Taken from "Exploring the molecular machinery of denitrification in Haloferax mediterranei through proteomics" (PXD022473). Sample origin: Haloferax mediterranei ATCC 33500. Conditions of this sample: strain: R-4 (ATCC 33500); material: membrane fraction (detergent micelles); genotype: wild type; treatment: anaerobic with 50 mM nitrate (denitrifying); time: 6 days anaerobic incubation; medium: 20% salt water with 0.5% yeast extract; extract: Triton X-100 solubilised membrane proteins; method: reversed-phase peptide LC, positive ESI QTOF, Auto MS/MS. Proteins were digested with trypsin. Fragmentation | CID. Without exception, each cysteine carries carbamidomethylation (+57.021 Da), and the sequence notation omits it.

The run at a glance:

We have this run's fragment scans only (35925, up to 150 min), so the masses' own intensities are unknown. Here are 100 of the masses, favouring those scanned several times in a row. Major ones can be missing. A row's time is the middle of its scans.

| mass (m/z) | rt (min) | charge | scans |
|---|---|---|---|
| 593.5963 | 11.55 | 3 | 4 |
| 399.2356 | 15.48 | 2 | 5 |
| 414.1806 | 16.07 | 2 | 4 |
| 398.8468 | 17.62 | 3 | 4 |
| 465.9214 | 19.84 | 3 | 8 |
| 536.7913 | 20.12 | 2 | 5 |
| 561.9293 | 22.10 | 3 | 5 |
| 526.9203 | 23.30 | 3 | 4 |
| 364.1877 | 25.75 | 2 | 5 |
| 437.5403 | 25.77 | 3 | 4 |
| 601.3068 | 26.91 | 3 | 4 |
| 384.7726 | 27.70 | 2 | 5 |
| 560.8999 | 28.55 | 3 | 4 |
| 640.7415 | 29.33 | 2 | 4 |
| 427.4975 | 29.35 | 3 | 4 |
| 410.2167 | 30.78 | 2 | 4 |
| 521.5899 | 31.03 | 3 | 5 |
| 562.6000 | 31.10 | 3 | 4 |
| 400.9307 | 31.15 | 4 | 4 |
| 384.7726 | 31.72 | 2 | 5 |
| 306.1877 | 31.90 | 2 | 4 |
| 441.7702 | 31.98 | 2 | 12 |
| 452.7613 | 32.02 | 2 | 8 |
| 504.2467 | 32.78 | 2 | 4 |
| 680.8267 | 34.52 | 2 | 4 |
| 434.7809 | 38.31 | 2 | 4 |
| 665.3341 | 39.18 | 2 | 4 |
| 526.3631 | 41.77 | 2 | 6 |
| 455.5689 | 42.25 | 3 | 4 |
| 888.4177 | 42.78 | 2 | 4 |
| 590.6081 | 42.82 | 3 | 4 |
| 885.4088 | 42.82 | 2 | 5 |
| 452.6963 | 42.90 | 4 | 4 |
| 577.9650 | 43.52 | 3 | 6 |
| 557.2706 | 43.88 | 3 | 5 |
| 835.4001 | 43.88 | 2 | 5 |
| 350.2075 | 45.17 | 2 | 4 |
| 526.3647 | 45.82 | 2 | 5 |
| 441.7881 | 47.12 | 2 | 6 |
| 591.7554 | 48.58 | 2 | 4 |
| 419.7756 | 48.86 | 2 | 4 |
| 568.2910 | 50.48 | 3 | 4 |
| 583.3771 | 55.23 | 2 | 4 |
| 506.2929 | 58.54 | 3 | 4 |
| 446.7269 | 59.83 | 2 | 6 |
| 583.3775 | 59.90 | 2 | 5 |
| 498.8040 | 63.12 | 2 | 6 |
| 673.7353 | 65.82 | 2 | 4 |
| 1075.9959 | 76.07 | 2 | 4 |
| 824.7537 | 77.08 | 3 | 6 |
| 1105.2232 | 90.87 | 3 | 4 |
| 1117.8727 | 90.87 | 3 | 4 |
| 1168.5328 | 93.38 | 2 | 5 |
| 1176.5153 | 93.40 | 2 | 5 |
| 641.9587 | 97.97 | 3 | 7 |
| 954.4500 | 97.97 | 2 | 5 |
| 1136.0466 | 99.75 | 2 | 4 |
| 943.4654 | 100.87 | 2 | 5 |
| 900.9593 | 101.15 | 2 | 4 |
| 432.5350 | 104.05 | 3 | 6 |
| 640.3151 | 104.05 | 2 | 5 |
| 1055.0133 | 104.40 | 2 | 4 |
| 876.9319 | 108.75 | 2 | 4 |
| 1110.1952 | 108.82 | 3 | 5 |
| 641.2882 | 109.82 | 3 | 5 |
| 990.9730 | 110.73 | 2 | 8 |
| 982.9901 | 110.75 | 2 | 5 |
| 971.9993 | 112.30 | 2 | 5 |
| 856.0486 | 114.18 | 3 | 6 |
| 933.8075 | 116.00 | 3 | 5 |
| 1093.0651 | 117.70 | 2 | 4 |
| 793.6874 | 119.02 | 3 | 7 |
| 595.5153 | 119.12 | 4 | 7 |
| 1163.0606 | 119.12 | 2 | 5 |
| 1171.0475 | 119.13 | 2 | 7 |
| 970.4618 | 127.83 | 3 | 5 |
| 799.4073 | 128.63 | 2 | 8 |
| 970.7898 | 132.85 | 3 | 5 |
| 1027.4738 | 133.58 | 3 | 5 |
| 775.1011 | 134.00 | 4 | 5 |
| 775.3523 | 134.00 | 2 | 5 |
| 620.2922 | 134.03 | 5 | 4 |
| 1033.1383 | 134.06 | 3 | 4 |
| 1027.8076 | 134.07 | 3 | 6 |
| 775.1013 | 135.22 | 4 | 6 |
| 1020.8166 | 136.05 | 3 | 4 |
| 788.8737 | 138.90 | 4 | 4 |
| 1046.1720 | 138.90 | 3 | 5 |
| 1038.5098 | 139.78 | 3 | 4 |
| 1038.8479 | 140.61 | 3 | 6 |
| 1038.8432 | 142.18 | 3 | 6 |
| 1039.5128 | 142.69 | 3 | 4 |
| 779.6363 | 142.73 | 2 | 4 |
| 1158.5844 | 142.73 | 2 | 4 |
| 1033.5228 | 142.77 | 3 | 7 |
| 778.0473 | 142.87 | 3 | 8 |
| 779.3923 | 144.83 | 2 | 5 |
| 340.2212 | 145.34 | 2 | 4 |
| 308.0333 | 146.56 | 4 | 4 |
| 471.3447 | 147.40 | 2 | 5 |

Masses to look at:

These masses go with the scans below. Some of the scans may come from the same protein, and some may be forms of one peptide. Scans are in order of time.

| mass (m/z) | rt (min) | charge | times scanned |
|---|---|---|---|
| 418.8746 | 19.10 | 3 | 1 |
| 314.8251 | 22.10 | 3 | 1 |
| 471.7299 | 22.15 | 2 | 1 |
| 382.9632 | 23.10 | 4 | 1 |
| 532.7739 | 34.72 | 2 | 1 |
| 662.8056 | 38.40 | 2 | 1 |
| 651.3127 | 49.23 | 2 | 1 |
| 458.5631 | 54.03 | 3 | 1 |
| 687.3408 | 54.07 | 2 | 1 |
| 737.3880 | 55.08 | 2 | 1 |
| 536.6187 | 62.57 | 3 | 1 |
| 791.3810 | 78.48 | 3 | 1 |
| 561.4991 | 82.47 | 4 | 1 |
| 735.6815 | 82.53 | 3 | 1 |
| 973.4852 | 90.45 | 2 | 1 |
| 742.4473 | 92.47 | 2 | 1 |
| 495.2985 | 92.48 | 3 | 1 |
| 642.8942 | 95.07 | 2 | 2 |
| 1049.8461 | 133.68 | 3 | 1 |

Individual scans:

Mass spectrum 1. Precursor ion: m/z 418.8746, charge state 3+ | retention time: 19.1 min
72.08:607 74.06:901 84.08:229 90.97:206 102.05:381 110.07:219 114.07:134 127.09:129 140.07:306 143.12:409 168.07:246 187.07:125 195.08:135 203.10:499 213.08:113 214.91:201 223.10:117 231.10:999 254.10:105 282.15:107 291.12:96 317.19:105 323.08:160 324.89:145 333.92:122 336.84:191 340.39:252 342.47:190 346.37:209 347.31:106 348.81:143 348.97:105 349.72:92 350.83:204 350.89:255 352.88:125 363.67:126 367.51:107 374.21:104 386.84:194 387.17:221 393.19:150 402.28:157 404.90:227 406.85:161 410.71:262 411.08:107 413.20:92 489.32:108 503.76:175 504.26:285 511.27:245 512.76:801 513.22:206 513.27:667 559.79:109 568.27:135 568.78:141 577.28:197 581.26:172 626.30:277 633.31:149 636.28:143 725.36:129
Top candidate: TEEGLVDHGAAR
Match confidence: 99%
From: GCN5 family acetyltransferase (HFX_6045, I3RAB2)
Assignments: imm. V at 72.08; a1 at 74.06; imm. E at 102.05; imm. H at 110.07; a2 at 203.10; b2-H2O at 213.08; b2 at 231.10; y3 at 317.19; y4 at 374.21; parent-NH3^3+ at 413.20; y10-H2O^2+ at 503.76; y5 at 511.27; y10^2+ at 512.76; y11-H2O^2+ at 568.27; y11-NH3^2+ at 568.78; y11^2+ at 577.28; y6 at 626.30; y7 at 725.36

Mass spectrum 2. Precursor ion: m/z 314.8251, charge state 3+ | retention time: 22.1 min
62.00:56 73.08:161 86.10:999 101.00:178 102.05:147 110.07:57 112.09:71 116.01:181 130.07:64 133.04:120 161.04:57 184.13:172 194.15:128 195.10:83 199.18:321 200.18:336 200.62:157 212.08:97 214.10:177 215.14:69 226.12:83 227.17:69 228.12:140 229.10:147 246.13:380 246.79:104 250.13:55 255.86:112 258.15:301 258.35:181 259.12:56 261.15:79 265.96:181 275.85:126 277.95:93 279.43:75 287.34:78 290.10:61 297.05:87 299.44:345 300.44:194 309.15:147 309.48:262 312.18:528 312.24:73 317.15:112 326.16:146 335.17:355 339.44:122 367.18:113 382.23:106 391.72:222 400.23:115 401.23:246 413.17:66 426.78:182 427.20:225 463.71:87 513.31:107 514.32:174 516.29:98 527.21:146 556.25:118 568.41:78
Top candidate: CLLEDHR
Match confidence: 90%
From: NAD(P)/FAD-dependent oxidoreductase (BM92_09930, M0IWL1)
Assignments: imm. L/I at 86.10; imm. H at 110.07; imm. R-NH3 at 112.09; a1 at 133.04; y3^2+ at 214.10; a2 at 246.13; parent-NH3^3+ at 309.15; y2 at 312.18; y5-H2O^2+ at 326.16; y5^2+ at 335.17; y6^2+ at 391.72; y3 at 427.20; y4 at 556.25

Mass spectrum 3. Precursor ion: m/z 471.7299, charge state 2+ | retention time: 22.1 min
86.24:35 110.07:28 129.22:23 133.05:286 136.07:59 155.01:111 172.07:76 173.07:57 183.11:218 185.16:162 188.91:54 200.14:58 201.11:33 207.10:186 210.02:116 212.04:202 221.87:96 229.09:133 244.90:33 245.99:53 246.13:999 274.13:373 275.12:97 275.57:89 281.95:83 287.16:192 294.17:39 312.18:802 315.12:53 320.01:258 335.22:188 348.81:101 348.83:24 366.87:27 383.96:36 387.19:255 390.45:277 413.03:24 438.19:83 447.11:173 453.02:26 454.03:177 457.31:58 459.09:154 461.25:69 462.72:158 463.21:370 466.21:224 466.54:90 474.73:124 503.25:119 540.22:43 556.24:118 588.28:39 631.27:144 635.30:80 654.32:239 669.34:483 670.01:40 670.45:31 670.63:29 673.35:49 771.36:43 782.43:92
Top candidate: CLLEDHR
Match confidence: 90%
From: NAD(P)/FAD-dependent oxidoreductase (BM92_09930, M0IWL1)
Assignments: imm. H at 110.07; a2 at 246.13; b2 at 274.13; y2-H2O at 294.17; y2 at 312.18; parent-H2O^2+ at 462.72; parent-NH3^2+ at 463.21; y4 at 556.24; b5 at 631.27; y5 at 669.34; y6 at 782.43

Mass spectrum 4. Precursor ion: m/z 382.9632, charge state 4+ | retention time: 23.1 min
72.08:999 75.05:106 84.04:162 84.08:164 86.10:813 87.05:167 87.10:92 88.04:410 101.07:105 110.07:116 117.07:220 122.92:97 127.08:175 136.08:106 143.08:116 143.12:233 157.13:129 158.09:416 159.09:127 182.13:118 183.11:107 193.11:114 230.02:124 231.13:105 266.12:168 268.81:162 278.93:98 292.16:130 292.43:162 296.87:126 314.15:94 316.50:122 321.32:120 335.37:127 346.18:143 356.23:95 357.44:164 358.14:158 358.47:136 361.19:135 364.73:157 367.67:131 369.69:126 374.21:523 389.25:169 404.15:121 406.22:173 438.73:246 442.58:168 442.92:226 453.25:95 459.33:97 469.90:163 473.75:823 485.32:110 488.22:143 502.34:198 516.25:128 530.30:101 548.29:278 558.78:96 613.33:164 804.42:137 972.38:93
Top candidate: NAQVGIAAGHGAHVAR
Match confidence: 85%
From: NAD(P)/FAD-dependent oxidoreductase (BM92_09930, M0IWL1)
Assignments: imm. V at 72.08; imm. L/I at 86.10; imm. L/I M+1 at 87.10; imm. Q at 101.07; imm. H at 110.07; a2 at 158.09; y8^3+ at 268.81; b3 at 314.15; y7^2+ at 374.21; y10^2+ at 473.75; y11^2+ at 530.30; y8 at 804.42

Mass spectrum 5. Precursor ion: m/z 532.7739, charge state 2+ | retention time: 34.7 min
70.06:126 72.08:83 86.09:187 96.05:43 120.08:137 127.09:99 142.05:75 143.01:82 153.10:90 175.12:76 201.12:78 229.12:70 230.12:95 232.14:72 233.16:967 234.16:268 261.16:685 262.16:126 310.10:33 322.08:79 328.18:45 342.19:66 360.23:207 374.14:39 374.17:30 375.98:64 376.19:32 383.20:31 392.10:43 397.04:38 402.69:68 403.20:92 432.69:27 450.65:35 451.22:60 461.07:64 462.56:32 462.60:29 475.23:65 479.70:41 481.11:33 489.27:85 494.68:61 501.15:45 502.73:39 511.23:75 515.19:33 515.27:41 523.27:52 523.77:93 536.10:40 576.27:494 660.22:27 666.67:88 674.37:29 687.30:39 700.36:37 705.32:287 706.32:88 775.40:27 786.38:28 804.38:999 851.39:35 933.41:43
Top candidate: FIVETQDGR
Match confidence: 99%
From: NAD(P)/FAD-dependent oxidoreductase (BM92_09930, M0IWL1)
Assignments: imm. V at 72.08; imm. L/I at 86.09; imm. F at 120.08; y1 at 175.12; int VE-CO at 201.12; int VE at 229.12; y2 at 232.14; a2 at 233.16; a2 M+1 at 234.16; b2 at 261.16; b3 at 360.23; y7^2+ at 402.69; y4 at 475.23; b4 at 489.27; parent-H2O^2+ at 523.77; y5 at 576.27; y6-H2O at 687.30; b6-H2O at 700.36; y6 at 705.32; y7-H2O at 786.38; y7 at 804.38

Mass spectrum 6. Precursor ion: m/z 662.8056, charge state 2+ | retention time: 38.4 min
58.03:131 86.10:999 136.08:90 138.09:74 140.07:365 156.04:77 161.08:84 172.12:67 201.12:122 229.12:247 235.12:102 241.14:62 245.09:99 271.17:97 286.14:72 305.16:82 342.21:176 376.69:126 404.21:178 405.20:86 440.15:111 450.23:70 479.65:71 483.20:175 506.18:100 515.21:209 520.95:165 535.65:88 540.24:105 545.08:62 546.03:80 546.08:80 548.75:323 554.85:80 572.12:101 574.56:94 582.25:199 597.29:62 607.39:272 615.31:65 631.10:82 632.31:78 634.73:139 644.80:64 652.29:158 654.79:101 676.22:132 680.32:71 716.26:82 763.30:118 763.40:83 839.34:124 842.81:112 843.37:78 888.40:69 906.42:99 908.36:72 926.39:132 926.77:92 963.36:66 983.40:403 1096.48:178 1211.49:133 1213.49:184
Top candidate: IDLGSEQYDER
Match confidence: 99%
From: GCN5 family acetyltransferase (HFX_6045, I3RAB2)
Assignments: imm. L/I at 86.10; a2 at 201.12; b2 at 229.12; int DLG at 286.14; b3 at 342.21; y8-H2O^2+ at 483.20; y9-NH3^2+ at 540.24; y9^2+ at 548.75; y4 at 582.25; b6-H2O at 597.29; y6 at 839.34; b8-H2O at 888.40; b8 at 906.42; y7 at 926.39; y8 at 983.40; y9 at 1096.48

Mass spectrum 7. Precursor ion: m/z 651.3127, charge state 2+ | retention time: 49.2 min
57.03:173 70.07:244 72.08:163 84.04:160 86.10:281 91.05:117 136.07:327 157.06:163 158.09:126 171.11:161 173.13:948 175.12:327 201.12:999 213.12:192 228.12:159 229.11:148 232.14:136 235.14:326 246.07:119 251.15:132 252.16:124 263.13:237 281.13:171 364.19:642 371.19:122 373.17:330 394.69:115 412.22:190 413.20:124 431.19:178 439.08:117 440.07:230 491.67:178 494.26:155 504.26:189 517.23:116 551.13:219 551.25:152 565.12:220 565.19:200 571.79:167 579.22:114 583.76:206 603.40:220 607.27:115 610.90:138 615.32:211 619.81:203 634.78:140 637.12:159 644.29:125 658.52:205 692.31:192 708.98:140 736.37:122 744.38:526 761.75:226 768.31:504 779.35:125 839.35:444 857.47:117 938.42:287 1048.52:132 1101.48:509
Top candidate: TVYVAFDESDR
Match confidence: 90%
From: GCN5 family acetyltransferase (HFX_6045, I3RAB2)
Assignments: imm. V at 72.08; imm. Y at 136.07; a2 at 173.13; y1 at 175.12; b2 at 201.12; b3 at 364.19; y9^2+ at 551.25; y6 at 768.31; y7 at 839.35; y8 at 938.42; y9 at 1101.48

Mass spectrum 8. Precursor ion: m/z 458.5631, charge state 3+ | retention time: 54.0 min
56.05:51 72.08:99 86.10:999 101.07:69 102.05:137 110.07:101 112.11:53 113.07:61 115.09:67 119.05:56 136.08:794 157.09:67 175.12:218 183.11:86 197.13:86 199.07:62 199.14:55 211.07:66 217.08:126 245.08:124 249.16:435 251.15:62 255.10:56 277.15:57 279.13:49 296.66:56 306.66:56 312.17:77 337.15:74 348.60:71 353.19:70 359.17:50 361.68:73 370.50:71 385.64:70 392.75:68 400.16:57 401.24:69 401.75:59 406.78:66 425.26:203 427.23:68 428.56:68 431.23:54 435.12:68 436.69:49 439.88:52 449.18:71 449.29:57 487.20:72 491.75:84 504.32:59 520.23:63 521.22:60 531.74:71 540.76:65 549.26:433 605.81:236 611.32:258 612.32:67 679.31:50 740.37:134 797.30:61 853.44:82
Top candidate: YLDEIEGELHR
Match confidence: 99%
From: Uncharacterized protein (HFX_0080, I3R0R2)
Assignments: imm. L/I at 86.10; imm. H at 110.07; imm. Y at 136.08; y1 at 175.12; a2 at 249.16; b2 at 277.15; y2 at 312.17; y6-H2O^2+ at 361.68; y3 at 425.26; y7^2+ at 427.23; y8^2+ at 491.75; b4 at 521.22; y9^2+ at 549.26; y10^2+ at 605.81; y5 at 611.32; y6 at 740.37; y7 at 853.44

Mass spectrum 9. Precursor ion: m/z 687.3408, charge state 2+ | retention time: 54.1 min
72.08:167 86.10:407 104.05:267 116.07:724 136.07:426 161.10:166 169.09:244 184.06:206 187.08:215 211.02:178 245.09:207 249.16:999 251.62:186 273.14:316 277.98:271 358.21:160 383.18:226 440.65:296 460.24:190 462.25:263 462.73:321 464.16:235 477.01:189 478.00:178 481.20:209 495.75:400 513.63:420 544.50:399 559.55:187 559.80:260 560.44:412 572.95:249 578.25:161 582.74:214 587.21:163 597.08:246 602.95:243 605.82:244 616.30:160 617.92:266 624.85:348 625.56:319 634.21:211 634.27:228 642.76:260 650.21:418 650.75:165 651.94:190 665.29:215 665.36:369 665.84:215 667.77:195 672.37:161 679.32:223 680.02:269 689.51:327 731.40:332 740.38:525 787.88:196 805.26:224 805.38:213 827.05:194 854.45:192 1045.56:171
Top candidate: YLDEIEGELHR
Match confidence: 60%
From: Uncharacterized protein (HFX_0080, I3R0R2), if the peptide is right
Assignments: imm. L/I at 86.10; imm. Y at 136.07; a2 at 249.16; y10^2+ at 605.82; b5-H2O at 616.30; y6 at 740.38

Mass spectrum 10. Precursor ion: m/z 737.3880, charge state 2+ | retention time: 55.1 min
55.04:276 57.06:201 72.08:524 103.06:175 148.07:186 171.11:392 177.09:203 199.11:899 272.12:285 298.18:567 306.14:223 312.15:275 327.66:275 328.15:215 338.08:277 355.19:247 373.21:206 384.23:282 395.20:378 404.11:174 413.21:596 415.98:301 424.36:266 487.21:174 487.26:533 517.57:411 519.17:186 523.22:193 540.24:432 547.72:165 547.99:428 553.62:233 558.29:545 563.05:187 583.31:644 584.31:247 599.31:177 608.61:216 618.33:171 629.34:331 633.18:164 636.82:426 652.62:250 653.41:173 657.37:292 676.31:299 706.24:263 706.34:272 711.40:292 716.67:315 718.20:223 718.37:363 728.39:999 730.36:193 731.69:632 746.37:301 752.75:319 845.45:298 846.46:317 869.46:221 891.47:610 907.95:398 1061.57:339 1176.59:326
Top candidate: TPVDGLYVAAPSGAR
Match confidence: 99%
From: NAD(P)/FAD-dependent oxidoreductase (BM92_09930, M0IWL1)
Assignments: imm. V at 72.08; b2 at 199.11; b3 at 298.18; b4-H2O at 395.20; b4 at 413.21; y5 at 487.26; y6 at 558.29; b6 at 583.31; y7 at 629.34; parent-H2O^2+ at 728.39; b7 at 746.37; b8 at 845.45; y9 at 891.47; y11 at 1061.57; y12 at 1176.59

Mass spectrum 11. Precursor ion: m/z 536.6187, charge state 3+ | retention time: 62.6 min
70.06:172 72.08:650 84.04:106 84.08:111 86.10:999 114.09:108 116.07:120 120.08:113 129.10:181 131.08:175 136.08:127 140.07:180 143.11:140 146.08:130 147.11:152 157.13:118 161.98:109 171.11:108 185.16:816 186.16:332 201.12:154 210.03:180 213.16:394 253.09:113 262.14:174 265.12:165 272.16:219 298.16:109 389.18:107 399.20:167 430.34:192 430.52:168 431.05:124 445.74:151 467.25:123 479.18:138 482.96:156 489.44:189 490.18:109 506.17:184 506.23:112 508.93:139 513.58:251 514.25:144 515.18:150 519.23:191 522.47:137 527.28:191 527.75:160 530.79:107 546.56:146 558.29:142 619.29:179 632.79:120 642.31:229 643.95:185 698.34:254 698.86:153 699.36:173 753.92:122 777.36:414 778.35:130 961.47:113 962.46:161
Top candidate: VLLGTYALSAGYHDK
Match confidence: 90%
From: Glutamyl-tRNA(Gln) amidotransferase subunit A (gatA, I3R3F9)
Assignments: imm. V at 72.08; imm. K-NH3 at 84.08; imm. L/I at 86.10; y1-H2O at 129.10; imm. Y at 136.08; y1 at 147.11; a2 at 185.16; b2 at 213.16; y2 at 262.14; int LGT at 272.16; y7^2+ at 389.18; y3 at 399.20; y5 at 619.29; y12-H2O^2+ at 632.79; y13^2+ at 698.34; y7 at 777.36; y9 at 961.47

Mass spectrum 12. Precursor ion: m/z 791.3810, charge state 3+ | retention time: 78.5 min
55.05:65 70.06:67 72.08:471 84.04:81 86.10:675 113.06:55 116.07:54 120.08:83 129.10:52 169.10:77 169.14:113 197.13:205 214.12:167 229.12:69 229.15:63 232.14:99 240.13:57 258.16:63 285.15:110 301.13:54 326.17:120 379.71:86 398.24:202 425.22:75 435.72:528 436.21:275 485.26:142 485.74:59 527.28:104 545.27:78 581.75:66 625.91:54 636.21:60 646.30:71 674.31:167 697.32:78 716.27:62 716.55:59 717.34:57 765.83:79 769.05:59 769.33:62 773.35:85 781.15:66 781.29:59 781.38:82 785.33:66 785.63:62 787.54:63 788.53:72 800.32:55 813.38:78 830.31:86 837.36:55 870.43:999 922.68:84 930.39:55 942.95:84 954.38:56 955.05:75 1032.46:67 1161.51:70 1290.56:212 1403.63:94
Top candidate: AAAAIEAGDFDEEIVPVETPDGR
Match confidence: 99%
From: Acetyl-CoA acetyltransferase (yqeF, I3RAB8)
Assignments: imm. P at 70.06; imm. V at 72.08; imm. E-H2O at 84.04; imm. L/I at 86.10; imm. F at 120.08; int VP-CO at 169.14; int VP at 197.13; b3 at 214.12; y2 at 232.14; b4 at 285.15; int PVE at 326.17; b5 at 398.24; y8^2+ at 435.72; y9^2+ at 485.26; b6 at 527.28; y5 at 545.27; y6 at 674.31; y8 at 870.43; b11 at 1032.46; b12 at 1161.51; b13 at 1290.56; b14 at 1403.63

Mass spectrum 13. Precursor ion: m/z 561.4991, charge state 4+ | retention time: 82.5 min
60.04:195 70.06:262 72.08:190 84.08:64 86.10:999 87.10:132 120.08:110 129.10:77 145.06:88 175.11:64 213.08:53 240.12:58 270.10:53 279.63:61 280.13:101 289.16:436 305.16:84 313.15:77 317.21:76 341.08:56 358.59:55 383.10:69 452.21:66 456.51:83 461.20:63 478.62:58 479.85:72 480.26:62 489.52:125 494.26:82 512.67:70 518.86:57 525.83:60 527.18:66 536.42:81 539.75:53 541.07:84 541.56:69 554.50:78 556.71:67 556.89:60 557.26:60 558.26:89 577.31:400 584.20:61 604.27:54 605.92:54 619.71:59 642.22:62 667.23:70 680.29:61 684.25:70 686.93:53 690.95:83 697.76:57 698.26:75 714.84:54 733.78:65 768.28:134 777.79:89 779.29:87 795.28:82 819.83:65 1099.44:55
Top candidate: DGGPRPDSTMDDLASLPSAFR with a calcium ion in place of two protons (+37.947 Da) (unlocalised)
Match confidence: 40%
From: Acetyl-CoA acetyltransferase (yqeF, I3RAB8), if the peptide is right
Assignments: imm. S at 60.04; imm. P at 70.06; imm. L/I at 86.10; imm. L/I M+1 at 87.10; imm. F at 120.08; y5^2+ at 289.16; y2-NH3 at 305.16; y4 at 480.26; y5 at 577.31; b11^2+ at 584.20; b13^2+ at 698.26; b14^2+ at 733.78; b15-H2O^2+ at 768.28

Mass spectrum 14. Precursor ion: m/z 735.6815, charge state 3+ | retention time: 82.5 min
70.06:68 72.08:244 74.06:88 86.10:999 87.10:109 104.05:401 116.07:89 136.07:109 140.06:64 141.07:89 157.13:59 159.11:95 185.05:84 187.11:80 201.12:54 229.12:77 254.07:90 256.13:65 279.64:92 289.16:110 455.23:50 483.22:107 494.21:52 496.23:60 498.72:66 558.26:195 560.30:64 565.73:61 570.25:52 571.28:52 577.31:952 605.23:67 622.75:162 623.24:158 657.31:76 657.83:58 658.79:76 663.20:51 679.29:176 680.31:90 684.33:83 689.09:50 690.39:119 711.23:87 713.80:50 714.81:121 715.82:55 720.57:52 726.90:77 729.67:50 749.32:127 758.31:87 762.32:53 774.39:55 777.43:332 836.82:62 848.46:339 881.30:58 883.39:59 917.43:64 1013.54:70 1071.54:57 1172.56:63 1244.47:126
Top candidate: DGGPRPDSTMDDLASLPSAFR
Match confidence: 90%
From: Acetyl-CoA acetyltransferase (yqeF, I3RAB8)
Assignments: imm. P at 70.06; imm. L/I at 86.10; imm. L/I M+1 at 87.10; imm. M at 104.05; int DL at 229.12; y5^2+ at 289.16; a5 at 455.23; b5 at 483.22; b10-H2O^2+ at 498.72; y5 at 577.31; b12^2+ at 622.75; b13^2+ at 679.29; y6 at 690.39; b14^2+ at 714.81; parent-H2O^3+ at 729.67; b15-H2O^2+ at 749.32; b15^2+ at 758.31; y7 at 777.43; y8 at 848.46; b9 at 883.39; b12 at 1244.47

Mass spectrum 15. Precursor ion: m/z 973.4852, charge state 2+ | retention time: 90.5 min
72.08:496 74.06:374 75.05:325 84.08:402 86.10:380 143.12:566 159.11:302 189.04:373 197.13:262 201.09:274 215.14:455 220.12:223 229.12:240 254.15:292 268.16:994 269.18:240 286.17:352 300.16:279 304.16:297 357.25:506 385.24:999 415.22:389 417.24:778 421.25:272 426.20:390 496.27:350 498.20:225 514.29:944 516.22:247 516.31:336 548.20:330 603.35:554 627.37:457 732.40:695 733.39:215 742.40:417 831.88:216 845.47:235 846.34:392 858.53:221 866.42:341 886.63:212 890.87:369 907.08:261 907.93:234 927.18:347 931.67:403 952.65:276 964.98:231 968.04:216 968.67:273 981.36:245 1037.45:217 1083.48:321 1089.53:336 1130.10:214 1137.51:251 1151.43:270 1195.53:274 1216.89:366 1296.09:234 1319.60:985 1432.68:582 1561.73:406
Top candidate: LTAVEIDDDELESVLER
Match confidence: 99%
From: Uncharacterized protein (HFX_0080, I3R0R2)
Assignments: imm. V at 72.08; imm. L/I at 86.10; b2-H2O at 197.13; b2 at 215.14; int VE at 229.12; b3-H2O at 268.16; b3 at 286.17; int AVE at 300.16; y2 at 304.16; a4 at 357.25; b4 at 385.24; y3 at 417.24; b5 at 514.29; y4 at 516.31; y5 at 603.35; b6 at 627.37; y6 at 732.40; b7 at 742.40; y7 at 845.47; y15^2+ at 866.42; y16-H2O^2+ at 907.93; parent-NH3^2+ at 964.98; b10-H2O at 1083.48; y9 at 1089.53; y11 at 1319.60; y12 at 1432.68; y13 at 1561.73

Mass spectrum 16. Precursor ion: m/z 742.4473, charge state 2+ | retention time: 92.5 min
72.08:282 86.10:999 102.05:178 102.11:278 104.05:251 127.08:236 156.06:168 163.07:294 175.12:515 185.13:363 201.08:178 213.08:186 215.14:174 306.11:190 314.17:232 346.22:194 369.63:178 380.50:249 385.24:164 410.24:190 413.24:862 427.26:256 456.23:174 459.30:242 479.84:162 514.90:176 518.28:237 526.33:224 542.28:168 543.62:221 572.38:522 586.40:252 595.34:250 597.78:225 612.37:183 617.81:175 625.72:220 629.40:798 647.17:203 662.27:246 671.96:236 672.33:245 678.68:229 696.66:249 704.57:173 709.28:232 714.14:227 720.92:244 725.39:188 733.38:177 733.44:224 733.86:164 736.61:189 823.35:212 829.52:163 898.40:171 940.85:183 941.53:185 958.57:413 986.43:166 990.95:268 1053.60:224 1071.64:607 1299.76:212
Top candidate: IAEVLESLGLIK[+43.0058]R
Match confidence: 90%
From: MarR family transcriptional regulator (cinR, I3R3K4)
Assignments: imm. V at 72.08; imm. L/I at 86.10; imm. E at 102.05; y1 at 175.12; b2 at 185.13; b3 at 314.17; y2 at 346.22; a4 at 385.24; b4 at 413.24; y3 at 459.30; b5 at 526.33; y4 at 572.38; y5-NH3 at 612.37; y5 at 629.40; parent-H2O^2+ at 733.44; y7 at 829.52; y8-NH3 at 941.53; y8 at 958.57; y9 at 1071.64; y11 at 1299.76

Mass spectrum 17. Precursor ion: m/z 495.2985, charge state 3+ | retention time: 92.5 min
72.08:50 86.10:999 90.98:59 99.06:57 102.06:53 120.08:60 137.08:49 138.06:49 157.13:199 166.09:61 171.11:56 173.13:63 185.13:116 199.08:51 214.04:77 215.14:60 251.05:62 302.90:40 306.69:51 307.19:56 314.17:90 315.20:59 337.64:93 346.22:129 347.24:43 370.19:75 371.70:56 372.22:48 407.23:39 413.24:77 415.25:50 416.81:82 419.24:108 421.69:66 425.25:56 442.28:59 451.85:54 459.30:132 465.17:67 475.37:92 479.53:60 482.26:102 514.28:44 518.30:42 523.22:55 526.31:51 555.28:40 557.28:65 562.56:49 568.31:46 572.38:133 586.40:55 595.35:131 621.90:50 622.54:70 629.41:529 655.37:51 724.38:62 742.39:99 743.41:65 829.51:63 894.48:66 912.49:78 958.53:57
The same neutral mass as scan 16, at another charge and at about the same time. The peaks in common include that scan's b3, b4, b5, y2, y3, y4, y5 and y7.
Top candidate: IAEVLESLGLIK[+43.0058]R
Match confidence: 90%
From: MarR family transcriptional regulator (cinR, I3R3K4)
Assignments: imm. V at 72.08; imm. L/I at 86.10; a2 at 157.13; int LG at 171.11; b2 at 185.13; y5-NH3^2+ at 306.69; b3 at 314.17; y5^2+ at 315.20; y2 at 346.22; b4 at 413.24; y3-NH3 at 442.28; y3 at 459.30; b5 at 526.31; y4 at 572.38; y5 at 629.41; b6 at 655.37; b7-H2O at 724.38; b7 at 742.39; y7 at 829.51; b9-H2O at 894.48; b9 at 912.49

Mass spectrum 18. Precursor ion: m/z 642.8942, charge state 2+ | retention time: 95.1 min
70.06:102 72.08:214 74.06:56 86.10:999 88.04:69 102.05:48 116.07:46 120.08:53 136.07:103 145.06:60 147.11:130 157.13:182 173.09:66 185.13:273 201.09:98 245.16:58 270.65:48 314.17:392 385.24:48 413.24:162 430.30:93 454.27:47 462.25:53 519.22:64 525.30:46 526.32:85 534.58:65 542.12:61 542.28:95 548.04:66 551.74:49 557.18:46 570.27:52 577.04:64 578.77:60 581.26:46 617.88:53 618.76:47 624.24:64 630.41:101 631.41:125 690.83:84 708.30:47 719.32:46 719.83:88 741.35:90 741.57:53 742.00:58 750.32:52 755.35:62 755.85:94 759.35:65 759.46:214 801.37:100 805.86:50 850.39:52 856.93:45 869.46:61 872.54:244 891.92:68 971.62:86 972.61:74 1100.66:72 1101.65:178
Relative to scan 17, this peptide measures about 199.10 Da lighter. Shared peaks include that scan's b2, b3, b4 and b5. Shifted by that mass: that scan's y2 to 147.11 (y1 here), y5 to 430.30 (y4 here), y7 to 630.41 (y6 here).
Top candidate: IAEVLESLGLIK
Match confidence: 99%
From: MarR family transcriptional regulator (cinR, I3R3K4)
Assignments: imm. V at 72.08; imm. L/I at 86.10; imm. E at 102.05; y1 at 147.11; a2 at 157.13; int AE-CO at 173.09; b2 at 185.13; int AE at 201.09; b3 at 314.17; b4 at 413.24; y4 at 430.30; b5 at 526.32; y6 at 630.41; y7 at 759.46; y8 at 872.54; y9 at 971.62; y10 at 1100.66

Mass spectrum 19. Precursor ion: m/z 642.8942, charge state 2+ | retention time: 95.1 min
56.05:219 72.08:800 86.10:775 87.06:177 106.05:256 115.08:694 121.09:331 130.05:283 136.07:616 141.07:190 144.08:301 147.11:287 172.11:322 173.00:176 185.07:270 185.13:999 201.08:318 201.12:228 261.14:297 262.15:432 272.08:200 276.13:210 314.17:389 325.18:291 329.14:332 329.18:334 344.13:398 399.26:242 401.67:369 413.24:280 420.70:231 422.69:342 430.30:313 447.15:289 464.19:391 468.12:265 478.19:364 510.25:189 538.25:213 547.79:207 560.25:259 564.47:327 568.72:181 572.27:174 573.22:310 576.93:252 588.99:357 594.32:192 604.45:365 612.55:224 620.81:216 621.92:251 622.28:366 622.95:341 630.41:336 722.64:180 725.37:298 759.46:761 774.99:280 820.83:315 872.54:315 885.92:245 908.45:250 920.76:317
Same precursor as scan 18 and at about the same time. Shared peaks include scan 18's b2, b3, b4, y1, y4, y6, y7 and y8.
Top candidate: IAEVLESLGLIK
Match confidence: 99%
From: MarR family transcriptional regulator (cinR, I3R3K4)
Assignments: imm. V at 72.08; imm. L/I at 86.10; y1 at 147.11; b2 at 185.13; b3 at 314.17; b4 at 413.24; y4 at 430.30; y6 at 630.41; y7 at 759.46; y8 at 872.54

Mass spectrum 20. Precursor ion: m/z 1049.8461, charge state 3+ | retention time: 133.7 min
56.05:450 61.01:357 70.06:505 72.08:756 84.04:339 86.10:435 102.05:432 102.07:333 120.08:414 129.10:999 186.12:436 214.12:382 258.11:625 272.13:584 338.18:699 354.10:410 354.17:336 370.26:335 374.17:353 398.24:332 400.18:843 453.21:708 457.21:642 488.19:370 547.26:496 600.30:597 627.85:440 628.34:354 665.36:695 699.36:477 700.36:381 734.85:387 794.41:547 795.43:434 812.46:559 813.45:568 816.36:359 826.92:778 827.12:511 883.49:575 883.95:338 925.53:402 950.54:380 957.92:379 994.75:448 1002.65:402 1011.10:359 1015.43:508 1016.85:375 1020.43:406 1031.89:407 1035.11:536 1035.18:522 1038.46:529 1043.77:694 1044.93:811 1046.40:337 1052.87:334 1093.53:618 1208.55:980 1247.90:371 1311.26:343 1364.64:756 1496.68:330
Top candidate: LSDGAGVVLLAADAAAQEMGVDPMAELVDYR
Match confidence: 90%
From: Acetyl-CoA acetyltransferase (yqeF, I3RAB8)
Assignments: imm. P at 70.06; imm. V at 72.08; imm. E-H2O at 84.04; imm. L/I at 86.10; imm. E at 102.05; int AAA at 214.12; int AAD at 258.11; y2 at 338.18; int AAQE at 400.18; y3 at 453.21; y9^2+ at 547.26; b7 at 600.30; y5 at 665.36; b8 at 699.36; y6 at 794.41; b9 at 812.46; b10 at 925.53; y9 at 1093.53; y10 at 1208.55; y12 at 1364.64

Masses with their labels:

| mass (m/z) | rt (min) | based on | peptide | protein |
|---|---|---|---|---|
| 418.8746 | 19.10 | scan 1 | TEEGLVDHGAAR | GCN5 family acetyltransferase (I3RAB2) |
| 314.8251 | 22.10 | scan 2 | CLLEDHR | NAD(P)/FAD-dependent oxidoreductase (M0IWL1) |
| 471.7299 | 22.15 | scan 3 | CLLEDHR | NAD(P)/FAD-dependent oxidoreductase (M0IWL1) |
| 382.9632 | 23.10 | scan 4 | NAQVGIAAGHGAHVAR | NAD(P)/FAD-dependent oxidoreductase (M0IWL1) |
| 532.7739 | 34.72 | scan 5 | FIVETQDGR | NAD(P)/FAD-dependent oxidoreductase (M0IWL1) |
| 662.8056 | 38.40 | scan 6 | IDLGSEQYDER | GCN5 family acetyltransferase (I3RAB2) |
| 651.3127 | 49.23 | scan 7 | TVYVAFDESDR | GCN5 family acetyltransferase (I3RAB2) |
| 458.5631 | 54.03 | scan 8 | YLDEIEGELHR | Uncharacterized protein (I3R0R2) |
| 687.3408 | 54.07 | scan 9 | YLDEIEGELHR (uncertain) | Uncharacterized protein (I3R0R2), if the peptide is right |
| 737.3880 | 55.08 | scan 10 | TPVDGLYVAAPSGAR | NAD(P)/FAD-dependent oxidoreductase (M0IWL1) |
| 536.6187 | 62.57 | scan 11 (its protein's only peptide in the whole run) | VLLGTYALSAGYHDK | gatA (rests on one peptide) |
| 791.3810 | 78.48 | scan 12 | AAAAIEAGDFDEEIVPVETPDGR | yqeF |
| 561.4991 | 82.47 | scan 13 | DGGPRPDSTMDDLASLPSAFR with a calcium ion in place of two protons (+37.947 Da); the site is not settled (only a guess) | yqeF, if the peptide is right |
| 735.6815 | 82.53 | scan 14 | DGGPRPDSTMDDLASLPSAFR | yqeF |
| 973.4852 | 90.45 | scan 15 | LTAVEIDDDELESVLER | Uncharacterized protein (I3R0R2) |
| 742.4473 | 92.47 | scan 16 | IAEVLESLGLIK[+43.0058]R | cinR |
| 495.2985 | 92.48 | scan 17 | IAEVLESLGLIK[+43.0058]R | cinR |
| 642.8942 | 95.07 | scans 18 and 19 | IAEVLESLGLIK | cinR |
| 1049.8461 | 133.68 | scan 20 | LSDGAGVVLLAADAAAQEMGVDPMAELVDYR | yqeF |

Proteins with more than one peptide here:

- Scans 1, 6 and 7: 3 peptides of GCN5 family acetyltransferase (HFX_6045, I3RAB2). These scans cover residues 108-119, 148-158 and 183-193 of its 251 residues.
- Scans 2, 3, 4, 5 and 10: 4 peptides of NAD(P)/FAD-dependent oxidoreductase (BM92_09930, M0IWL1). These scans cover residues 113-121 and 173-210 of its 325 residues.
- Scans 8 and 15: 2 peptides of Uncharacterized protein (HFX_0080, I3R0R2). These scans cover residues 72-99 of its 105 residues. Scan 9 may belong here too.
- Scans 12, 14 and 20: 3 peptides of Acetyl-CoA acetyltransferase (yqeF, I3RAB8). These scans cover residues 190-212, 216-236 and 249-279 of its 392 residues. Scan 13 may belong here too.
- Scans 16, 17, 18 and 19: 2 peptides of MarR family transcriptional regulator (cinR, I3R3K4). These scans cover residues 46-58 of its 117 residues.